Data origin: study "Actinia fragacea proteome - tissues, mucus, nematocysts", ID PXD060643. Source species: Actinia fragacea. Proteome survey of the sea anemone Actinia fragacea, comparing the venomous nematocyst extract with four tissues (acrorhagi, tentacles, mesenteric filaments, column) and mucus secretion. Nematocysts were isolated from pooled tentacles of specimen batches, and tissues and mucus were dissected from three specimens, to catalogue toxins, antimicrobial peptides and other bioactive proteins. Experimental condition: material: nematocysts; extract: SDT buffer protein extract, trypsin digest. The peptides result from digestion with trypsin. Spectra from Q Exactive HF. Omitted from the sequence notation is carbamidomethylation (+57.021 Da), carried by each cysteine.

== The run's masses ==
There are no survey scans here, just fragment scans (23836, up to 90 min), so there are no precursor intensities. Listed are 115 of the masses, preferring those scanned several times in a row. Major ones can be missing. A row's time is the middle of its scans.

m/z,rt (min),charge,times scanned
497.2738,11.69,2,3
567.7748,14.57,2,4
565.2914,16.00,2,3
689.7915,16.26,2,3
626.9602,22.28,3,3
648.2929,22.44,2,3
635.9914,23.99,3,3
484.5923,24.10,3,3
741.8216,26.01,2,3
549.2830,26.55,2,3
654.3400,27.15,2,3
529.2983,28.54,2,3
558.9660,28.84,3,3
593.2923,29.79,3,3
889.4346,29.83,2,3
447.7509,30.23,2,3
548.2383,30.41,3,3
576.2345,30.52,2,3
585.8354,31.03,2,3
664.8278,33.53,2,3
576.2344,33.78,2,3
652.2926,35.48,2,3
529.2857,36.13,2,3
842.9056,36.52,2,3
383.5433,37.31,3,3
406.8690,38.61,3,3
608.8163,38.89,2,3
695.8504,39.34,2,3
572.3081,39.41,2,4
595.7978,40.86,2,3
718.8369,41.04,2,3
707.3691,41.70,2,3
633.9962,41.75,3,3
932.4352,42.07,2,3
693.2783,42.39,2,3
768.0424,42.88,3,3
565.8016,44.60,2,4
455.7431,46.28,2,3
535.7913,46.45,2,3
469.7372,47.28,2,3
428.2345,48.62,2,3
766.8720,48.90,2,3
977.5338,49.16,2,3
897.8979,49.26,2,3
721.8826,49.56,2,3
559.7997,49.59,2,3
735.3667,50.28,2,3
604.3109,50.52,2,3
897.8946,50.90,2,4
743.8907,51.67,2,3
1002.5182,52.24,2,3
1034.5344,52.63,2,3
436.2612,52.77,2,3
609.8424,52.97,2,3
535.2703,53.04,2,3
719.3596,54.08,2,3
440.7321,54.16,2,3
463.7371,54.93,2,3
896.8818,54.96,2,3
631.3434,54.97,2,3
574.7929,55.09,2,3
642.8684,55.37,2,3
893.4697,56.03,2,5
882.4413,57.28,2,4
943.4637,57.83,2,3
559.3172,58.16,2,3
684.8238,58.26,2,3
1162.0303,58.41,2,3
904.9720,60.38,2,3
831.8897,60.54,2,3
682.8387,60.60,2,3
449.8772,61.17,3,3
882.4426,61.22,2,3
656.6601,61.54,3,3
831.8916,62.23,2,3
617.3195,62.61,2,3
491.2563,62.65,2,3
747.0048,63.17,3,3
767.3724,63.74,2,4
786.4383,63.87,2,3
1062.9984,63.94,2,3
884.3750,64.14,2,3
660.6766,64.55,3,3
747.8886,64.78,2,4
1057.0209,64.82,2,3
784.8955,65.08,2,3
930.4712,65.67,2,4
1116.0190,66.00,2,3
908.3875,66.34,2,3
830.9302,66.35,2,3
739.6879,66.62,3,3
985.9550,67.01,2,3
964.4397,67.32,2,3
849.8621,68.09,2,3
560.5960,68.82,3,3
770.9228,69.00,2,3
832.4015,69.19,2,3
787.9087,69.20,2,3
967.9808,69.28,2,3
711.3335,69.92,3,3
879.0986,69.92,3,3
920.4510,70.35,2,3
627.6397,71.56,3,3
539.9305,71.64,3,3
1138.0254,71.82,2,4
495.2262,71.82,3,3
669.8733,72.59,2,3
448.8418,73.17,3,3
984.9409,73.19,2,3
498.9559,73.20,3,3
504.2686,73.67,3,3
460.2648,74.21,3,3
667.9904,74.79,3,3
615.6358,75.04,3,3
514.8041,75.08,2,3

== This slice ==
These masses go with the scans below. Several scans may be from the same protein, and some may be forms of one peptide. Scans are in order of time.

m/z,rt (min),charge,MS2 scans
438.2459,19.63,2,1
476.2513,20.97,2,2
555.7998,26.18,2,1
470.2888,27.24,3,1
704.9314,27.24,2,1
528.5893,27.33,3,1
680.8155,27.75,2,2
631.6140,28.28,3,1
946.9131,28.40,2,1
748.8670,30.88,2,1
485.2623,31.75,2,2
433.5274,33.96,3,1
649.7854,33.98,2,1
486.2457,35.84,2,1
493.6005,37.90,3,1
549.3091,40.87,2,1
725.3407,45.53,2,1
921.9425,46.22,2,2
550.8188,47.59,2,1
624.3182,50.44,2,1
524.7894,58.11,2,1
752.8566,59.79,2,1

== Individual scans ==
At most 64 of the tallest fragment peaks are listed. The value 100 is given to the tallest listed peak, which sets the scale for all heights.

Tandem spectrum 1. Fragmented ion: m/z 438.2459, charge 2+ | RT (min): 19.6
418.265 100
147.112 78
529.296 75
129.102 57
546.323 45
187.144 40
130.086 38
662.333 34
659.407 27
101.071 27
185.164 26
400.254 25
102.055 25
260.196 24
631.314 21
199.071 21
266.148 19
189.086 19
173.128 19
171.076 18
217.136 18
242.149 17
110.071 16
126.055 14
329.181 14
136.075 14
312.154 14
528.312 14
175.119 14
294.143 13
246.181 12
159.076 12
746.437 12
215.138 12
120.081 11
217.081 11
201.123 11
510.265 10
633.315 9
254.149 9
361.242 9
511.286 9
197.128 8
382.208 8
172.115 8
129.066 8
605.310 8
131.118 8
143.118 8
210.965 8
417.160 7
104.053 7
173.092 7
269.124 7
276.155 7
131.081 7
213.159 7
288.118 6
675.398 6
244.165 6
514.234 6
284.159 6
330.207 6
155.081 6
Call: ESLQGTIK, 0.99
From: Glutathione synthetase (LOC116300109, A0A6P8IDZ1, Actinia tenebrosa)
Assigned peaks:
* 147.112 = y1
* 260.196 = y2
* 361.242 = y3
* 418.265 = y4
* 546.323 = y5
* 659.407 = y6
* 330.207 = y6(2+)
* 746.437 = y7
* 217.081 = b2
* 129.102 = y1-H2O
* 130.086 = y1-NH3
* 400.254 = y4-H2O
* 201.123 = y4-NH3(2+)
* 528.312 = y5-H2O
* 529.296 = y5-NH3
* 199.071 = b2-H2O
* 312.154 = b3-H2O
* 102.055 = a1
* 189.086 = a2
* 131.081 = internal GT-CO
* 159.076 = internal GT
* 187.144 = internal TI-CO
* 197.128 = internal TI-H2O
* 215.138 = internal TI
* 242.149 = internal LQ
* 329.181 = internal SLQ
* 101.071 = immonium Q

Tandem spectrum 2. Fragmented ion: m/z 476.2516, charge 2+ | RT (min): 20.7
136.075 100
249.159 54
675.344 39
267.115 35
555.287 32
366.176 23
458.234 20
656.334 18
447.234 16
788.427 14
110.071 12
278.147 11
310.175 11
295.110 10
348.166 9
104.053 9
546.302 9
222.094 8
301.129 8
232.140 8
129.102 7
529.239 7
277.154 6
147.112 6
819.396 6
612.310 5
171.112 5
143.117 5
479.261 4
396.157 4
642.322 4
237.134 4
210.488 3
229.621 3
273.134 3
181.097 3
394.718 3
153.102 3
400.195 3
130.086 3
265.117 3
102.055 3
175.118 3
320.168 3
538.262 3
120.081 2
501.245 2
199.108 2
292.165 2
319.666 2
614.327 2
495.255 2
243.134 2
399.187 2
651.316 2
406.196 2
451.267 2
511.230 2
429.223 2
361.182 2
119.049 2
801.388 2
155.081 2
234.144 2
Call: YIEVHYK, 0.99
From: L-rhamnose-binding lectin ELEL-1-like (LOC116292782, A0A6P8HLZ5, Actinia tenebrosa)
Assigned peaks:
* 147.112 = y1
* 310.175 = y2
* 447.234 = y3
* 546.302 = y4
* 675.344 = y5
* 788.427 = y6
* 394.718 = y6(2+)
* 277.154 = b2
* 406.196 = b3
* 642.322 = b5
* 129.102 = y1-H2O
* 130.086 = y1-NH3
* 292.165 = y2-H2O
* 429.223 = y3-H2O
* 249.159 = a2
* 614.327 = a5
* 237.134 = internal VH
* 243.134 = internal IE
* 273.134 = internal HY-CO
* 301.129 = internal HY
* 348.166 = internal EVH-H2O
* 366.176 = internal EVH
* 400.195 = internal VHY
* 479.261 = internal IEVH
* 529.239 = internal EVHY
* 102.055 = immonium E
* 110.071 = immonium H
* 136.075 = immonium Y
Likely interfering peptide: MYTPPEGR (2+, m/z 475.72): y1 175.118, y2 232.140, b2 295.110, y3 361.182, b3 396.157, y4 458.234, y5 555.287, y6 656.334, y7 819.396

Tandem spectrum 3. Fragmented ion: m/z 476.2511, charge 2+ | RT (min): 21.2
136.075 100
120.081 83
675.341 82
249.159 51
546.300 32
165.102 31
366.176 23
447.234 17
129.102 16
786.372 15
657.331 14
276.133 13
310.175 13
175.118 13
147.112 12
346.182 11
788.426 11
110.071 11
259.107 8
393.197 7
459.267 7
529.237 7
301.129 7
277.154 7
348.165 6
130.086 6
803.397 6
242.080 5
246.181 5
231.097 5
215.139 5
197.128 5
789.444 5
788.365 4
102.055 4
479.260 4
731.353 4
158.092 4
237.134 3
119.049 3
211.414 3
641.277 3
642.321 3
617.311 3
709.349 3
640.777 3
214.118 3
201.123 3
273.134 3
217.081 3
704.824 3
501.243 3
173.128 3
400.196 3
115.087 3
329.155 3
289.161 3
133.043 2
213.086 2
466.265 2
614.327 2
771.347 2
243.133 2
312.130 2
Same precursor as scan 2. Shared peaks include that scan's b2, b5, y1, y2, y3, y4, y5 and y6.
Call: YIEVHYK, 0.99
From: L-rhamnose-binding lectin ELEL-1-like (LOC116292782, A0A6P8HLZ5, Actinia tenebrosa)
Assigned peaks:
* 147.112 = y1
* 310.175 = y2
* 447.234 = y3
* 546.300 = y4
* 675.341 = y5
* 788.426 = y6
* 277.154 = b2
* 642.321 = b5
* 129.102 = y1-H2O
* 130.086 = y1-NH3
* 657.331 = y5-H2O
* 249.159 = a2
* 614.327 = a5
* 215.139 = internal IE-CO
* 237.134 = internal VH
* 243.133 = internal IE
* 273.134 = internal HY-CO
* 301.129 = internal HY
* 348.165 = internal EVH-H2O
* 366.176 = internal EVH
* 400.196 = internal VHY
* 479.260 = internal IEVH
* 529.237 = internal EVHY
* 102.055 = immonium E
* 110.071 = immonium H
* 136.075 = immonium Y

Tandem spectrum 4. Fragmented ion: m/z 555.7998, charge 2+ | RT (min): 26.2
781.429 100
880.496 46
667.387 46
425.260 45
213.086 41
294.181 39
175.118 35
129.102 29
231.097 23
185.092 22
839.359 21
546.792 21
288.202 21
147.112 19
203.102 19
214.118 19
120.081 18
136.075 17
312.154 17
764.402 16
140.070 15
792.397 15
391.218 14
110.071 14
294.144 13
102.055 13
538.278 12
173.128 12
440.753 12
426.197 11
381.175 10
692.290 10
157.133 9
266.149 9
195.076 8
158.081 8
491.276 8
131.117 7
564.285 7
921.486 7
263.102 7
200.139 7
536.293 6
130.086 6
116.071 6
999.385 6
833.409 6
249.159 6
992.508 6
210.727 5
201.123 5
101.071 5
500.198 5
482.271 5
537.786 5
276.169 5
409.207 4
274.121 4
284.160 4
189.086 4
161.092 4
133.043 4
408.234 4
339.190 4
Call: ETVNLEHIR, 0.99
From: Uncharacterized protein LOC116295164 (LOC116295164, A0A6P8I1K6, Actinia tenebrosa)
Assigned peaks:
* 175.118 = y1
* 288.202 = y2
* 425.260 = y3
* 667.387 = y5
* 781.429 = y6
* 391.218 = y6(2+)
* 880.496 = y7
* 440.753 = y7(2+)
* 491.276 = y8(2+)
* 231.097 = b2
* 408.234 = y3-NH3
* 536.293 = y4-H2O
* 764.402 = y6-NH3
* 482.271 = y8-H2O(2+)
* 213.086 = b2-H2O
* 312.154 = b3-H2O
* 426.197 = b4-H2O
* 102.055 = a1
* 203.102 = a2
* 546.792 = parent-H2O(2+)
* 173.128 = internal TV-CO
* 201.123 = internal TV
* 214.118 = internal VN
* 110.071 = immonium H

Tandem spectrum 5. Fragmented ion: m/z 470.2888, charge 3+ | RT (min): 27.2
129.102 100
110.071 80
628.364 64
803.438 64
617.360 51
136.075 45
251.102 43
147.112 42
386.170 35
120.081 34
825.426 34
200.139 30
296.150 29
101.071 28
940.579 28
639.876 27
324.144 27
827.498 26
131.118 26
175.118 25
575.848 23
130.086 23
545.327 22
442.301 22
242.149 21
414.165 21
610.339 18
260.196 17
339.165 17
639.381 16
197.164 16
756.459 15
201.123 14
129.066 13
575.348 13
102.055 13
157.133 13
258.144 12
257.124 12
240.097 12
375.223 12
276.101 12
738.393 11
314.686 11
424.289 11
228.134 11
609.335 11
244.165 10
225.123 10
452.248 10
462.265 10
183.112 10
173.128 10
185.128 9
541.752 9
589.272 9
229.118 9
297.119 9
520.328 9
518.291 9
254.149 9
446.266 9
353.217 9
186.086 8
Call: IQQVLAKPGVVEK, 0.99
From: Glutathione synthetase (LOC116300109, A0A6P8IDZ1, Actinia tenebrosa)
Assigned peaks:
* 147.112 = y1
* 375.223 = y3
* 628.364 = y6
* 314.686 = y6(2+)
* 756.459 = y7
* 827.498 = y8
* 940.579 = y9
* 520.328 = y10(2+)
* 242.149 = b2
* 129.102 = y1-H2O
* 130.086 = y1-NH3
* 258.144 = y2-H2O
* 575.348 = y11-H2O(2+)
* 575.848 = y11-NH3(2+)
* 639.381 = y12-H2O(2+)
* 639.876 = y12-NH3(2+)
* 225.123 = b2-NH3
* 452.248 = b4-NH3
* 254.149 = internal PGV
* 353.217 = internal PGVV
* 101.071 = immonium Q
* 102.055 = immonium E

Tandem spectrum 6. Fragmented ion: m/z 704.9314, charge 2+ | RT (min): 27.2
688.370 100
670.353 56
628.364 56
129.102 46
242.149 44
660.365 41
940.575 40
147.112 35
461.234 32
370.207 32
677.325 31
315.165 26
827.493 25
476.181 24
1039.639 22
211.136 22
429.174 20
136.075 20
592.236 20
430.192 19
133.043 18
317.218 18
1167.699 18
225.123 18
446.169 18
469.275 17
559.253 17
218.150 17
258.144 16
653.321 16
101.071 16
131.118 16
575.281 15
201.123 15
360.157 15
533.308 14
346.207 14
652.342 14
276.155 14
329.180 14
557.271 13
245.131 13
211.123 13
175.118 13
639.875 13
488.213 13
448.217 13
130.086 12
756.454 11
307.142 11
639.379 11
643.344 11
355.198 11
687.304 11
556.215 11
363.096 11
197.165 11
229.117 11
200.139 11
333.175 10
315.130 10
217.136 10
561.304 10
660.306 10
The same neutral mass as scan 5, in a different charge state and at about the same time. Recurring here: scan 5's b2, y1, y6, y7, y8 and y9.
Call: IQQVLAKPGVVEK, 0.99
From: Glutathione synthetase (LOC116300109, A0A6P8IDZ1, Actinia tenebrosa)
Assigned peaks:
* 147.112 = y1
* 276.155 = y2
* 628.364 = y6
* 756.454 = y7
* 827.493 = y8
* 940.575 = y9
* 1039.639 = y10
* 1167.699 = y11
* 242.149 = b2
* 370.207 = b3
* 469.275 = b4
* 129.102 = y1-H2O
* 130.086 = y1-NH3
* 258.144 = y2-H2O
* 639.379 = y12-H2O(2+)
* 639.875 = y12-NH3(2+)
* 225.123 = b2-NH3
* 101.071 = immonium Q

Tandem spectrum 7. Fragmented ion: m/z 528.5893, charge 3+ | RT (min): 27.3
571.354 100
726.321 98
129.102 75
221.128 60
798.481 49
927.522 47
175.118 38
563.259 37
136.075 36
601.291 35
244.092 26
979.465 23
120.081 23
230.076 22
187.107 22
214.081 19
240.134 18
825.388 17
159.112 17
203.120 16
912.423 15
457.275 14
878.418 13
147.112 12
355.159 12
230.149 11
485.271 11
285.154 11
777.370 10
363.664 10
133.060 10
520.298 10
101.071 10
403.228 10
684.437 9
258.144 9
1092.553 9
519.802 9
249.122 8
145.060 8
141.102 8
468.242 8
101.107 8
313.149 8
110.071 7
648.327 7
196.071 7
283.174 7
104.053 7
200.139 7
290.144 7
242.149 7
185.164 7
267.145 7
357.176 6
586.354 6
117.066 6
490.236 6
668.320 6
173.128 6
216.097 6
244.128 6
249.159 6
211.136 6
Call: TFDQLTTEESKER, 0.99
From: Reticulocalbin-3 (LOC116296008, A0A6P8HWS6, Actinia tenebrosa)
Assigned peaks:
* 175.118 = y1
* 648.327 = y5
* 777.370 = y6
* 878.418 = y7
* 979.465 = y8
* 490.236 = y8(2+)
* 1092.553 = y9
* 668.320 = y11(2+)
* 249.122 = b2
* 221.128 = a2
* 101.071 = immonium Q
* 101.107 = immonium K
* 120.081 = immonium F
Likely interfering peptide: KENIPSVLR (2+, m/z 528.31): b2 258.144, b4 485.271, y5 571.354, y6 684.437, y7 798.481, y8 927.522

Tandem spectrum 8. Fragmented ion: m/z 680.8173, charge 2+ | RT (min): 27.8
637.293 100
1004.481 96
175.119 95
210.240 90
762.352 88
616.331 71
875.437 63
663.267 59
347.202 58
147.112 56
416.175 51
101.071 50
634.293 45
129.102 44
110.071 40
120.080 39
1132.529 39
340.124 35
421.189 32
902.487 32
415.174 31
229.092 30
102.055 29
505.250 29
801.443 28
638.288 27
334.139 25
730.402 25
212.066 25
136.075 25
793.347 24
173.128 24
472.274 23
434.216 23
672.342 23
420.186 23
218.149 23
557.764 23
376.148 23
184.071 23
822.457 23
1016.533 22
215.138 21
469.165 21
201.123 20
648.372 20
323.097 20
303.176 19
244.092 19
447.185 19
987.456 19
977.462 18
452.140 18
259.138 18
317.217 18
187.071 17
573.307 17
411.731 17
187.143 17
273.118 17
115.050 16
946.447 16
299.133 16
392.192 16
Call: NNQELQEAMQR, 0.99
From: Disheveled-associated activator of morphogenesis 2-like (LOC116307050, A0A6P8J0Q7, Actinia tenebrosa)
Assigned peaks:
* 175.119 = y1
* 303.176 = y2
* 434.216 = y3
* 505.250 = y4
* 634.293 = y5
* 762.352 = y6
* 875.437 = y7
* 1004.481 = y8
* 1132.529 = y9
* 229.092 = b2
* 987.456 = y8-NH3
* 557.764 = y9-H2O(2+)
* 212.066 = b2-NH3
* 340.124 = b3-NH3
* 469.165 = b4-NH3
* 101.071 = immonium Q
* 102.055 = immonium E

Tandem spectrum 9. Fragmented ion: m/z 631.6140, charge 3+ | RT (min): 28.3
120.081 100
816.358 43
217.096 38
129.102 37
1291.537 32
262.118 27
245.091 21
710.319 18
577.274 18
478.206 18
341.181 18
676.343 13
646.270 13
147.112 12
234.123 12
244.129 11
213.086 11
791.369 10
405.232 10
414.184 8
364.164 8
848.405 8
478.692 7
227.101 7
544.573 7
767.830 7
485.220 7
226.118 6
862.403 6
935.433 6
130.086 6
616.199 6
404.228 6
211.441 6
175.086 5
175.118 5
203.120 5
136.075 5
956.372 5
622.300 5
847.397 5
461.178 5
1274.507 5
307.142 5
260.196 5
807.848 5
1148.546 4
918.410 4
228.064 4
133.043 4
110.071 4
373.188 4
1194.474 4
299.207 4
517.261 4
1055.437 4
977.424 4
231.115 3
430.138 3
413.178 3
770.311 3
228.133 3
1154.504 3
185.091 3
Call: FNPDKPGCDADVVNGCK, 0.99
From: Uncharacterized protein LOC116295164 (LOC116295164, A0A6P8I1K6, Actinia tenebrosa)
Assigned peaks:
* 147.112 = y1
* 307.142 = y2
* 364.164 = y3
* 478.206 = y4
* 577.274 = y5
* 676.343 = y6
* 791.369 = y7
* 862.403 = y8
* 977.424 = y9
* 1194.474 = y11
* 1291.537 = y12
* 646.270 = y12(2+)
* 710.319 = y13(2+)
* 767.830 = y14(2+)
* 816.358 = y15(2+)
* 544.573 = y15(3+)
* 262.118 = b2
* 129.102 = y1-H2O
* 130.086 = y1-NH3
* 461.178 = y4-NH3
* 1274.507 = y12-NH3
* 807.848 = y15-NH3(2+)
* 245.091 = b2-NH3
* 234.123 = a2
* 185.091 = internal PD-CO
* 213.086 = internal PD
* 244.129 = internal DK
* 341.181 = internal PDK
* 430.138 = internal PGCD
* 616.199 = internal PGCDAD
* 120.081 = immonium F
* 133.043 = immonium C(cam)

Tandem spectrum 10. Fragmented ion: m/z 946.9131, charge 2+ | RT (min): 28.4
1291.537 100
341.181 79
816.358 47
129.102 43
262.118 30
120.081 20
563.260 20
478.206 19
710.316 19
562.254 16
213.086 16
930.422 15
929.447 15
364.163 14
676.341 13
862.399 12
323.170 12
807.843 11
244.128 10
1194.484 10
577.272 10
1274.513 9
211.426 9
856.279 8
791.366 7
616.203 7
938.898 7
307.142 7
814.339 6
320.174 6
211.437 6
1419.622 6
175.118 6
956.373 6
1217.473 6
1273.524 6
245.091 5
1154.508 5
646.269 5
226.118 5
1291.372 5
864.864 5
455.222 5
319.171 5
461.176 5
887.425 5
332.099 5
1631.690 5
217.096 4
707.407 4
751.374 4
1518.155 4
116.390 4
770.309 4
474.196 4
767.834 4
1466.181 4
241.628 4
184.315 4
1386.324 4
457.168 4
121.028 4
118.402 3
Same neutral mass as scan 9, at another charge and at about the same time. Shared peaks include that scan's y7, y8, y11, y12, y12(2+), y13(2+), y14(2+) and y15(2+).
Call: FNPDKPGCDADVVNGCK, 0.99
From: Uncharacterized protein LOC116295164 (LOC116295164, A0A6P8I1K6, Actinia tenebrosa)
Assigned peaks:
* 307.142 = y2
* 364.163 = y3
* 478.206 = y4
* 577.272 = y5
* 676.341 = y6
* 791.366 = y7
* 862.399 = y8
* 1194.484 = y11
* 1291.537 = y12
* 646.269 = y12(2+)
* 1419.622 = y13
* 710.316 = y13(2+)
* 767.834 = y14(2+)
* 1631.690 = y15
* 816.358 = y15(2+)
* 262.118 = b2
* 474.196 = b4
* 1217.473 = b11
* 129.102 = y1-H2O
* 461.176 = y4-NH3
* 1273.524 = y12-H2O
* 1274.513 = y12-NH3
* 807.843 = y15-NH3(2+)
* 245.091 = b2-NH3
* 457.168 = b4-NH3
* 213.086 = internal PD
* 244.128 = internal DK
* 332.099 = internal NGC
* 341.181 = internal PDK
* 455.222 = internal NPDK
* 616.203 = internal PGCDAD
* 120.081 = immonium F

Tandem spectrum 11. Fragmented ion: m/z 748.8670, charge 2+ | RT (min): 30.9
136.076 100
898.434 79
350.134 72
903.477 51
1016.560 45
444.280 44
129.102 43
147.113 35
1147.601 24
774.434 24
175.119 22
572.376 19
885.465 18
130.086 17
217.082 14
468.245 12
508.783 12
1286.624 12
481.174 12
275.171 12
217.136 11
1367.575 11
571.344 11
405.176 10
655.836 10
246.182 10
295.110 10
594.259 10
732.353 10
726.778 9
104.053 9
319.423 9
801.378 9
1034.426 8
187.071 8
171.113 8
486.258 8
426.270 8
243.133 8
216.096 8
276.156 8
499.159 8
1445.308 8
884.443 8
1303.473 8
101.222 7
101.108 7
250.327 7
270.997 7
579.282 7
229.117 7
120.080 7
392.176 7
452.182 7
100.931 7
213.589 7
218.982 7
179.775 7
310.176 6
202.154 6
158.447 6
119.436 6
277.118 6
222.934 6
Call: ADYMLESDKPTVK, 0.99
From: Glutathione synthetase (LOC116300109, A0A6P8IDZ1, Actinia tenebrosa)
Assigned peaks:
* 147.113 = y1
* 246.182 = y2
* 444.280 = y4
* 572.376 = y5
* 774.434 = y7
* 903.477 = y8
* 1016.560 = y9
* 508.783 = y9(2+)
* 1147.601 = y10
* 655.836 = y11(2+)
* 187.071 = b2
* 350.134 = b3
* 481.174 = b4
* 594.259 = b5
* 129.102 = y1-H2O
* 130.086 = y1-NH3
* 426.270 = y4-H2O
* 885.465 = y8-H2O
* 217.082 = internal ES
* 243.133 = internal LE
* 295.110 = internal YM
* 101.108 = immonium K
* 104.053 = immonium M
* 136.076 = immonium Y

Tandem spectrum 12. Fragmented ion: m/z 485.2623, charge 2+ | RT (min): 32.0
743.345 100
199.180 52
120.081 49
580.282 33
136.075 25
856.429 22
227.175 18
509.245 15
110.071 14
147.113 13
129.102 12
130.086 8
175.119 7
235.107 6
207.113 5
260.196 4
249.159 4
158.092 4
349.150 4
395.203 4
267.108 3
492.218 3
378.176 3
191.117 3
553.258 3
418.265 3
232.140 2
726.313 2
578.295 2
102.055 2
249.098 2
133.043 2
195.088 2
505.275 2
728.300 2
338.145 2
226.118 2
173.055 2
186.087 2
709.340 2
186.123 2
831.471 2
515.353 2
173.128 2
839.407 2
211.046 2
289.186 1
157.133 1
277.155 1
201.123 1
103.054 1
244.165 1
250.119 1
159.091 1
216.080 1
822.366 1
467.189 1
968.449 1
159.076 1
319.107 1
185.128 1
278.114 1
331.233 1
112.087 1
Call: ILYANYGR, 0.99
From: L-rhamnose-binding lectin ELEL-1-like (LOC116292782, A0A6P8HLZ5, Actinia tenebrosa)
Assigned peaks:
* 175.119 = y1
* 232.140 = y2
* 395.203 = y3
* 509.245 = y4
* 580.282 = y5
* 743.345 = y6
* 856.429 = y7
* 227.175 = b2
* 158.092 = y1-NH3
* 378.176 = y3-NH3
* 492.218 = y4-NH3
* 726.313 = y6-NH3
* 839.407 = y7-NH3
* 199.180 = a2
* 186.087 = internal AN
* 207.113 = internal YA-CO
* 235.107 = internal YA
* 249.159 = internal LY-CO
* 250.119 = internal NY-CO
* 277.155 = internal LY
* 278.114 = internal NY
* 349.150 = internal YAN
* 112.087 = immonium R-NH3
* 136.075 = immonium Y
Likely interfering peptide: FAEHENFCSAIK (3+, m/z 484.89): y1 147.113, y2 260.196, y3 331.233, y4 418.265, y5 578.295, b6 728.300, y8 968.449

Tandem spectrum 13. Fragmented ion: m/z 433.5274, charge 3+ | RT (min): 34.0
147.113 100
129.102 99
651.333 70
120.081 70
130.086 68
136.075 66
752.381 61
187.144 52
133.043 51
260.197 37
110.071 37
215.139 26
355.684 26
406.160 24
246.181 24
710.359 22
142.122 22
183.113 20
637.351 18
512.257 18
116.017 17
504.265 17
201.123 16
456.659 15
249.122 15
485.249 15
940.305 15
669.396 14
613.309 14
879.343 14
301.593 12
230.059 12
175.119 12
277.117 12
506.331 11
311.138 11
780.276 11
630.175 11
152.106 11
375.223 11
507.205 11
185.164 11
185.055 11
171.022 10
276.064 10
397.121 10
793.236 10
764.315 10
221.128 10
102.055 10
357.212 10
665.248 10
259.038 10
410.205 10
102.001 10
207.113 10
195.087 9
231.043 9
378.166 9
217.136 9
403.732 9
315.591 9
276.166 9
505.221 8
Call: CDCGHYFVIK, 0.99
From: Cytochrome c oxidase subunit 5B, mitochondrial-like (LOC116293576, A0A6P8HW62, Actinia tenebrosa)
Assigned peaks:
* 147.113 = y1
* 260.197 = y2
* 506.331 = y4
* 669.396 = y5
* 403.732 = y6(2+)
* 512.257 = y8(2+)
* 276.064 = b2
* 630.175 = b5
* 315.591 = b5(2+)
* 793.236 = b6
* 397.121 = b6(2+)
* 940.305 = b7
* 129.102 = y1-H2O
* 130.086 = y1-NH3
* 133.043 = a1
* 410.205 = internal YFV
* 505.221 = internal GHYF
* 110.071 = immonium H
* 120.081 = immonium F
* 136.075 = immonium Y

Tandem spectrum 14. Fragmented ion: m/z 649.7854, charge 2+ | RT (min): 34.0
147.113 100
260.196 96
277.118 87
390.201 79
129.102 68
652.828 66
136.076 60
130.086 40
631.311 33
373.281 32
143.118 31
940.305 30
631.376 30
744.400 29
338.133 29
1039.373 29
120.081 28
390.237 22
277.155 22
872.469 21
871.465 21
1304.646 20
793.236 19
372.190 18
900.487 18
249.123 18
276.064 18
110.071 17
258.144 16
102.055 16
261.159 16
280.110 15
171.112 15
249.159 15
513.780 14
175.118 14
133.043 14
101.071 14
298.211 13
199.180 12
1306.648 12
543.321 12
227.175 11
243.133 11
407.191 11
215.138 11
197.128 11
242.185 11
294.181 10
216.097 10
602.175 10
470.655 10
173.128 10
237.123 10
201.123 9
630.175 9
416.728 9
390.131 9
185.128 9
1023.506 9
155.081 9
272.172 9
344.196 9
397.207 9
Same neutral mass as scan 13, at another charge and at about the same time. Recurring here: that scan's b2, b5, b6, b7, y1 and y2.
Call: CDCGHYFVIK, 0.99
From: Cytochrome c oxidase subunit 5B, mitochondrial-like (LOC116293576, A0A6P8HW62, Actinia tenebrosa)
Assigned peaks:
* 147.113 = y1
* 260.196 = y2
* 1023.506 = y8
* 276.064 = b2
* 630.175 = b5
* 793.236 = b6
* 940.305 = b7
* 470.655 = b7(2+)
* 1039.373 = b8
* 129.102 = y1-H2O
* 130.086 = y1-NH3
* 242.185 = y2-H2O
* 133.043 = a1
* 602.175 = a5
* 110.071 = immonium H
* 120.081 = immonium F
* 136.076 = immonium Y

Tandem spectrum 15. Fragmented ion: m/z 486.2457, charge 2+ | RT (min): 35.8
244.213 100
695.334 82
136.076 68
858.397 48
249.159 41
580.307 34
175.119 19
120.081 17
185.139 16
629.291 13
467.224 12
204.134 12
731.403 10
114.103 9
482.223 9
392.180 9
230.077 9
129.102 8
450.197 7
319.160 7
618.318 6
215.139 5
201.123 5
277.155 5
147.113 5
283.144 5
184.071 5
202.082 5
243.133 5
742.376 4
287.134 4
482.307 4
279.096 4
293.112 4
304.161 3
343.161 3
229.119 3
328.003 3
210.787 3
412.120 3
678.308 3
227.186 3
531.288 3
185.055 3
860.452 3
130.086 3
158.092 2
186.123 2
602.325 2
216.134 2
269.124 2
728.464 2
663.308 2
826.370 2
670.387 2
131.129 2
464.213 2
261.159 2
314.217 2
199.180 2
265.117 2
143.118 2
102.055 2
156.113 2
Call: IYDIYER, 0.99
From: Glutathione synthetase (LOC116300109, A0A6P8IDZ1, Actinia tenebrosa)
Assigned peaks:
* 175.119 = y1
* 304.161 = y2
* 467.224 = y3
* 580.307 = y4
* 695.334 = y5
* 858.397 = y6
* 277.155 = b2
* 392.180 = b3
* 158.092 = y1-NH3
* 287.134 = y2-NH3
* 450.197 = y3-NH3
* 678.308 = y5-NH3
* 249.159 = a2
* 201.123 = internal DI-CO
* 229.119 = internal DI
* 265.117 = internal YE-CO
* 279.096 = internal YD
* 293.112 = internal YE
* 102.055 = immonium E
* 136.076 = immonium Y

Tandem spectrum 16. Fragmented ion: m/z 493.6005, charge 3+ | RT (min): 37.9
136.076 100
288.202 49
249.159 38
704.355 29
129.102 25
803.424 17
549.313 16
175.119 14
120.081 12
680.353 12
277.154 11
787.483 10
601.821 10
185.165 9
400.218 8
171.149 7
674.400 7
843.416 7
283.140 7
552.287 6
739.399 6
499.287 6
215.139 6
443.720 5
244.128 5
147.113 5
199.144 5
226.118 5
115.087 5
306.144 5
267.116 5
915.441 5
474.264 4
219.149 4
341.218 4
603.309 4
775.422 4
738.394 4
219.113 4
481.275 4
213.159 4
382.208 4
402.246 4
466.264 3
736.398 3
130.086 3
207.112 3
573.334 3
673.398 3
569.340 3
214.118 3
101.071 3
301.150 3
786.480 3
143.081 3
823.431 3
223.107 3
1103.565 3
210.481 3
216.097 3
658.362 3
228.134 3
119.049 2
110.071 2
Call: YLVGDKVTEADIR, 0.99
From: Uncharacterized protein LOC116295164 (LOC116295164, A0A6P8I1K6, Actinia tenebrosa)
Assigned peaks:
* 175.119 = y1
* 288.202 = y2
* 474.264 = y4
* 603.309 = y5
* 704.355 = y6
* 803.424 = y7
* 466.264 = y8(2+)
* 1103.565 = y10
* 552.287 = y10(2+)
* 601.821 = y11(2+)
* 658.362 = y12(2+)
* 277.154 = b2
* 249.159 = a2
* 185.165 = internal LV-CO
* 213.159 = internal LV
* 244.128 = internal DK
* 301.150 = internal GDK
* 400.218 = internal VGDK
* 136.076 = immonium Y

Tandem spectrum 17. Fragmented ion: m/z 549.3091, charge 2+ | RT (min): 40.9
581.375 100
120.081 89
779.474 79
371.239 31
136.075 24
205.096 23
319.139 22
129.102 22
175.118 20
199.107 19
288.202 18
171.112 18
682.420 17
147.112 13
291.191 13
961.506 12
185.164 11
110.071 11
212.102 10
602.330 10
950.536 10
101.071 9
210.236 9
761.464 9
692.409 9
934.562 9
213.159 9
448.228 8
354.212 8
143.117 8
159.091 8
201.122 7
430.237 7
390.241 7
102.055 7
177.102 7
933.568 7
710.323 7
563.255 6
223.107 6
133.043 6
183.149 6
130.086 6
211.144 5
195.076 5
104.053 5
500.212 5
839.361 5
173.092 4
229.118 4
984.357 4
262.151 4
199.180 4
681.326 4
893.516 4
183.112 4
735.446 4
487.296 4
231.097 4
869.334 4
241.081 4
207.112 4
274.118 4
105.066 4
Call: FGNPTPIPVR, 0.99
From: a variant or close relative of Carboxylic ester hydrolase (LOC116296680, A0A6P8I7D5, Actinia tenebrosa)
Assigned peaks:
* 175.118 = y1
* 371.239 = y3
* 581.375 = y5
* 291.191 = y5(2+)
* 682.420 = y6
* 779.474 = y7
* 390.241 = y7(2+)
* 893.516 = y8
* 950.536 = y9
* 205.096 = b2
* 319.139 = b3
* 354.212 = y3-NH3
* 761.464 = y7-H2O
* 500.212 = b5-NH3
* 177.102 = a2
* 171.112 = internal PT-CO
* 183.149 = internal PI-CO
* 199.107 = internal PT
* 211.144 = internal PI
* 212.102 = internal NP
* 120.081 = immonium F

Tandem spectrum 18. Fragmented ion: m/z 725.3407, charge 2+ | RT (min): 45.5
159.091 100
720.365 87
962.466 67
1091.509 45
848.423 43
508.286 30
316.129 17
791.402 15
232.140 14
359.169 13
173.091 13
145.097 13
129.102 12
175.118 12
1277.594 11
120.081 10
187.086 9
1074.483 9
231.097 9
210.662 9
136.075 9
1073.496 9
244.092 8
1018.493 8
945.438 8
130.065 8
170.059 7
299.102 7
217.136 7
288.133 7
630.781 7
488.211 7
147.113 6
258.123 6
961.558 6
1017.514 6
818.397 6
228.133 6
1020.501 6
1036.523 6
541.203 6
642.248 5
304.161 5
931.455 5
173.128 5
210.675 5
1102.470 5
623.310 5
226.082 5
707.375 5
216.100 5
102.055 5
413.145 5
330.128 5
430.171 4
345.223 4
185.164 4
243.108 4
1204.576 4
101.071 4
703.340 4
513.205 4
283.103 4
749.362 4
Call: TAWENGAPDYLGR, 0.75
Assigned peaks:
* 175.118 = y1
* 232.140 = y2
* 345.223 = y3
* 508.286 = y4
* 623.310 = y5
* 720.365 = y6
* 791.402 = y7
* 848.423 = y8
* 962.466 = y9
* 1091.509 = y10
* 1277.594 = y11
* 173.091 = b2
* 359.169 = b3
* 488.211 = b4
* 703.340 = y6-NH3
* 945.438 = y9-NH3
* 1073.496 = y10-H2O
* 1074.483 = y10-NH3
* 630.781 = y11-NH3(2+)
* 642.248 = b6-NH3
* 145.097 = a2
* 226.082 = internal EN-H2O
* 243.108 = internal NGA
* 244.092 = internal EN
* 258.123 = internal AW
* 288.133 = internal WE-CO
* 316.129 = internal WE
* 430.171 = internal WEN
* 102.055 = immonium E
* 136.075 = immonium Y
* 159.091 = immonium W

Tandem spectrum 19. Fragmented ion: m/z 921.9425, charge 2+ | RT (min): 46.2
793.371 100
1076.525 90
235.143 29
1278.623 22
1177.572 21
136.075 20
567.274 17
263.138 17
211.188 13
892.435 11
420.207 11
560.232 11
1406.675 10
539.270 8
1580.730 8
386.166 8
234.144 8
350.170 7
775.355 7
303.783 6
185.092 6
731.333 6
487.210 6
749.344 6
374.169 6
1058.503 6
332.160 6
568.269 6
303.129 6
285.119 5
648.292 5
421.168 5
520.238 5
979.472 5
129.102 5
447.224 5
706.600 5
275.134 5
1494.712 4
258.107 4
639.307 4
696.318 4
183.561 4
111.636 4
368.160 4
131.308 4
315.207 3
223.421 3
Call: VYSSGATTPSVPEFGESK, 0.99
From: Protein transport protein Sec31A (LOC116289901, A0A6P8HC51, Actinia tenebrosa)
Assigned peaks:
* 234.144 = y2
* 420.207 = y4
* 567.274 = y5
* 696.318 = y6
* 793.371 = y7
* 892.435 = y8
* 979.472 = y9
* 1076.525 = y10
* 1177.572 = y11
* 1278.623 = y12
* 1406.675 = y14
* 1580.730 = y16
* 263.138 = b2
* 350.170 = b3
* 129.102 = y1-H2O
* 775.355 = y7-H2O
* 1058.503 = y10-H2O
* 332.160 = b3-H2O
* 648.292 = b7-H2O
* 749.344 = b8-H2O
* 235.143 = a2
* 185.092 = internal PS
* 303.129 = internal SSGA
* 374.169 = internal PEF
* 421.168 = internal FGES
* 560.232 = internal PEFGE
* 136.075 = immonium Y

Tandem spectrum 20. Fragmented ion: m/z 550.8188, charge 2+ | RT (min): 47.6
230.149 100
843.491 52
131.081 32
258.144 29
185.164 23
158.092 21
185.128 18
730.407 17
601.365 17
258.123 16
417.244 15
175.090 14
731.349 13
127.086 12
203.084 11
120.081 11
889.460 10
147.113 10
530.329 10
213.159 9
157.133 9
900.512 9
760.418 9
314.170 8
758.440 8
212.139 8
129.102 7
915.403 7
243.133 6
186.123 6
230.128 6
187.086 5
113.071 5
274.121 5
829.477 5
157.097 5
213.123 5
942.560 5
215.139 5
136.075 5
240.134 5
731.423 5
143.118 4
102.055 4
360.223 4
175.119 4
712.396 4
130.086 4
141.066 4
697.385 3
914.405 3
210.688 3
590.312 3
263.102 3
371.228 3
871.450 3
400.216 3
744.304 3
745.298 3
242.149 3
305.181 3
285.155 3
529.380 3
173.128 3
Call: IEKELELAR, 0.25; alternatively KELLNDLQK, 0.05
Another sequence also explains some of the peaks.
Assigned peaks (first sequence):
* 175.119 = y1
* 601.365 = y5
* 730.407 = y6
* 243.133 = b2
* 371.228 = b3
* 158.092 = y1-NH3
* 712.396 = y6-H2O
* 215.139 = a2
* 102.055 = immonium E
Likely interfering peptide: AMAAGVDNLLK (2+, m/z 551.80): y1 147.113, b2 203.084, b3 274.121, y7 758.440, y8 829.477, y9 900.512

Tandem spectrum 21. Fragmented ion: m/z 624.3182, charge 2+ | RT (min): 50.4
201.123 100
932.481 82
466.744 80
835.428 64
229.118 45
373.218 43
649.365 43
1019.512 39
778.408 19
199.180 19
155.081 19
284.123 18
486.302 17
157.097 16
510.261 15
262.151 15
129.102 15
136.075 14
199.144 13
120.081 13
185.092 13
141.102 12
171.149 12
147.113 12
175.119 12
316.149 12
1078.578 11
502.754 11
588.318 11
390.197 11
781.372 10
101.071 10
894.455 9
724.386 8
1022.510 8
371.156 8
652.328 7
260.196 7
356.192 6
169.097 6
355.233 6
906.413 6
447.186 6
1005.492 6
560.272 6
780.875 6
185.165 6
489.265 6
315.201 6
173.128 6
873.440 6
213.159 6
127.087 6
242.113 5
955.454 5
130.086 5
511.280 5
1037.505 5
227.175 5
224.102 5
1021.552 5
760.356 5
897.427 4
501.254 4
Call: DISPGEYLPTR, 0.99
From: Carboxylic ester hydrolase (LOC116296680, A0A6P8I7D5, Actinia tenebrosa)
Assigned peaks:
* 175.119 = y1
* 373.218 = y3
* 486.302 = y4
* 649.365 = y5
* 778.408 = y6
* 835.428 = y7
* 932.481 = y8
* 466.744 = y8(2+)
* 1019.512 = y9
* 510.261 = y9(2+)
* 229.118 = b2
* 316.149 = b3
* 356.192 = y3-NH3
* 501.254 = y9-H2O(2+)
* 201.123 = a2
* 127.087 = internal PG-CO
* 155.081 = internal PG
* 157.097 = internal SP-CO
* 185.092 = internal SP
* 224.102 = internal SPG-H2O
* 242.113 = internal SPG
* 284.123 = internal PGE
* 371.156 = internal SPGE
* 447.186 = internal PGEY
* 560.272 = internal PGEYL
* 136.075 = immonium Y
Likely interfering peptide: LIQLEYVGEGK (2+, m/z 624.85): y1 147.113, b2 227.175, b3 355.233, y4 390.197, y5 489.265, y6 652.328, y7 781.372, y8 894.455, y9 1022.510

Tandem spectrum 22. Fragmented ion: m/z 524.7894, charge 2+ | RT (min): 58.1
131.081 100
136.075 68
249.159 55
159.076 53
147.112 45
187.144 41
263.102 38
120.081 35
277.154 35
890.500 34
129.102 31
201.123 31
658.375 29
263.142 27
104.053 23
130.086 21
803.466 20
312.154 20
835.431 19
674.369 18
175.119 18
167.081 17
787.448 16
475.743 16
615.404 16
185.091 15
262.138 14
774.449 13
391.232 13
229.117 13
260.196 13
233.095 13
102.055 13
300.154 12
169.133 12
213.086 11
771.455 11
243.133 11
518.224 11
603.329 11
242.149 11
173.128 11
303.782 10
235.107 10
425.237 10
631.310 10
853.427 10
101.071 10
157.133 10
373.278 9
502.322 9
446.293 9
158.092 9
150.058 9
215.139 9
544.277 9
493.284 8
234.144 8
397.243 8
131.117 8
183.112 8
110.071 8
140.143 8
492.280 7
Call: SASGMLELLK, 0.99
From: Disheveled-associated activator of morphogenesis 2-like (LOC116307050, A0A6P8J0Q7, Actinia tenebrosa)
Assigned peaks:
* 147.112 = y1
* 260.196 = y2
* 373.278 = y3
* 502.322 = y4
* 615.404 = y5
* 803.466 = y7
* 890.500 = y8
* 159.076 = b2
* 129.102 = y1-H2O
* 130.086 = y1-NH3
* 131.081 = a2
* 102.055 = immonium E
* 104.053 = immonium M

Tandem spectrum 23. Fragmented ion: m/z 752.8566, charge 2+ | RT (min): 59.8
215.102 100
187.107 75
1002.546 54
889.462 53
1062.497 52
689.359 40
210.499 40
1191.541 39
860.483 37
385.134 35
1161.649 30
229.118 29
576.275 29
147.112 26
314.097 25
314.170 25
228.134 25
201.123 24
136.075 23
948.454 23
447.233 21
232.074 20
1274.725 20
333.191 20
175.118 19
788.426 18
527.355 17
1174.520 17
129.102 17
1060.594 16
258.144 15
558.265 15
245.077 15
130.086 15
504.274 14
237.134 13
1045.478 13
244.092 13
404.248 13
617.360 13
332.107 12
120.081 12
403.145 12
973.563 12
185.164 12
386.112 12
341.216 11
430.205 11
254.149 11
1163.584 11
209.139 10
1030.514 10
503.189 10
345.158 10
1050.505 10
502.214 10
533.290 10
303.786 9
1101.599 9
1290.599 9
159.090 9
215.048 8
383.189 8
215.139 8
Call: DVVENCVLENWK, 0.99
From: Protein transport protein Sec31A (LOC116289901, A0A6P8HC51, Actinia tenebrosa)
Assigned peaks:
* 147.112 = y1
* 333.191 = y2
* 447.233 = y3
* 576.275 = y4
* 689.359 = y5
* 788.426 = y6
* 948.454 = y7
* 1062.497 = y8
* 1191.541 = y9
* 1290.599 = y10
* 215.102 = b2
* 314.170 = b3
* 129.102 = y1-H2O
* 130.086 = y1-NH3
* 430.205 = y3-NH3
* 558.265 = y4-H2O
* 1045.478 = y8-NH3
* 1174.520 = y9-NH3
* 187.107 = a2
* 201.123 = internal VE-CO
* 229.118 = internal VE
* 244.092 = internal EN
* 503.189 = internal VENC
* 159.090 = immonium W

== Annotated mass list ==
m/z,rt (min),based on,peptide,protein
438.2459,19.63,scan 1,ESLQGTIK,Glutathione synthetase (A0A6P8IDZ1)
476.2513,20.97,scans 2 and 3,YIEVHYK,L-rhamnose-binding lectin ELEL-1-like (A0A6P8HLZ5)
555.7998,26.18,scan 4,ETVNLEHIR,Uncharacterized protein LOC116295164 (A0A6P8I1K6)
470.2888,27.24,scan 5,IQQVLAKPGVVEK,Glutathione synthetase (A0A6P8IDZ1)
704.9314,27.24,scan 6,IQQVLAKPGVVEK,Glutathione synthetase (A0A6P8IDZ1)
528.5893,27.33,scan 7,TFDQLTTEESKER,Reticulocalbin-3 (A0A6P8HWS6)
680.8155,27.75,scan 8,NNQELQEAMQR,Disheveled-associated activator of morphogenesis 2-like (A0A6P8J0Q7)
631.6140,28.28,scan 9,FNPDKPGCDADVVNGCK,Uncharacterized protein LOC116295164 (A0A6P8I1K6)
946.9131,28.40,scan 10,FNPDKPGCDADVVNGCK,Uncharacterized protein LOC116295164 (A0A6P8I1K6)
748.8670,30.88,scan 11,ADYMLESDKPTVK,Glutathione synthetase (A0A6P8IDZ1)
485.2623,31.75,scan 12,ILYANYGR,L-rhamnose-binding lectin ELEL-1-like (A0A6P8HLZ5)
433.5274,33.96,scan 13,CDCGHYFVIK,"Cytochrome c oxidase subunit 5B, mitochondrial-like (A0A6P8HW62)"
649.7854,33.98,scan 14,CDCGHYFVIK,"Cytochrome c oxidase subunit 5B, mitochondrial-like (A0A6P8HW62)"
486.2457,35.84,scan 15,IYDIYER,Glutathione synthetase (A0A6P8IDZ1)
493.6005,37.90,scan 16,YLVGDKVTEADIR,Uncharacterized protein LOC116295164 (A0A6P8I1K6)
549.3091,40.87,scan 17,FGNPTPIPVR,a variant or close relative of Carboxylic ester hydrolase (A0A6P8I7D5)
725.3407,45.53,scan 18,TAWENGAPDYLGR (uncertain),-
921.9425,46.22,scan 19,VYSSGATTPSVPEFGESK,Protein transport protein Sec31A (A0A6P8HC51)
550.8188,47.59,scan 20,IEKELELAR (only a guess),-
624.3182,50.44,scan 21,DISPGEYLPTR,Carboxylic ester hydrolase (A0A6P8I7D5)
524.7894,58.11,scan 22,SASGMLELLK,Disheveled-associated activator of morphogenesis 2-like (A0A6P8J0Q7)
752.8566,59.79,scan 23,DVVENCVLENWK,Protein transport protein Sec31A (A0A6P8HC51)

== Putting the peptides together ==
- Scans 1, 5, 6, 11 and 15: 4 peptides of Glutathione synthetase (LOC116300109, A0A6P8IDZ1, Actinia tenebrosa). These scans cover residues 87-94, 102-108, 125-137 and 330-342 of its 493 residues.
- Scans 2, 3 and 12: 2 peptides of L-rhamnose-binding lectin ELEL-1-like (LOC116292782, A0A6P8HLZ5, Actinia tenebrosa). These scans cover residues 72-79 and 134-140 of its 142 residues.
- Scans 4, 9, 10 and 16: 3 peptides of Uncharacterized protein LOC116295164 (LOC116295164, A0A6P8I1K6, Actinia tenebrosa). These scans cover residues 68-84, 203-215 and 259-267 of its 300 residues.
- Scans 8 and 22: 2 peptides of Disheveled-associated activator of morphogenesis 2-like (LOC116307050, A0A6P8J0Q7, Actinia tenebrosa). These scans cover residues 50-59 and 174-184 of its 769 residues.
- Scans 17 and 21: 2 peptides of Carboxylic ester hydrolase (LOC116296680, A0A6P8I7D5, Actinia tenebrosa) or of its close relatives.
- Scans 19 and 23: 2 peptides of Protein transport protein Sec31A (LOC116289901, A0A6P8HC51, Actinia tenebrosa). These scans cover residues 536-553 and 673-684 of its 1257 residues.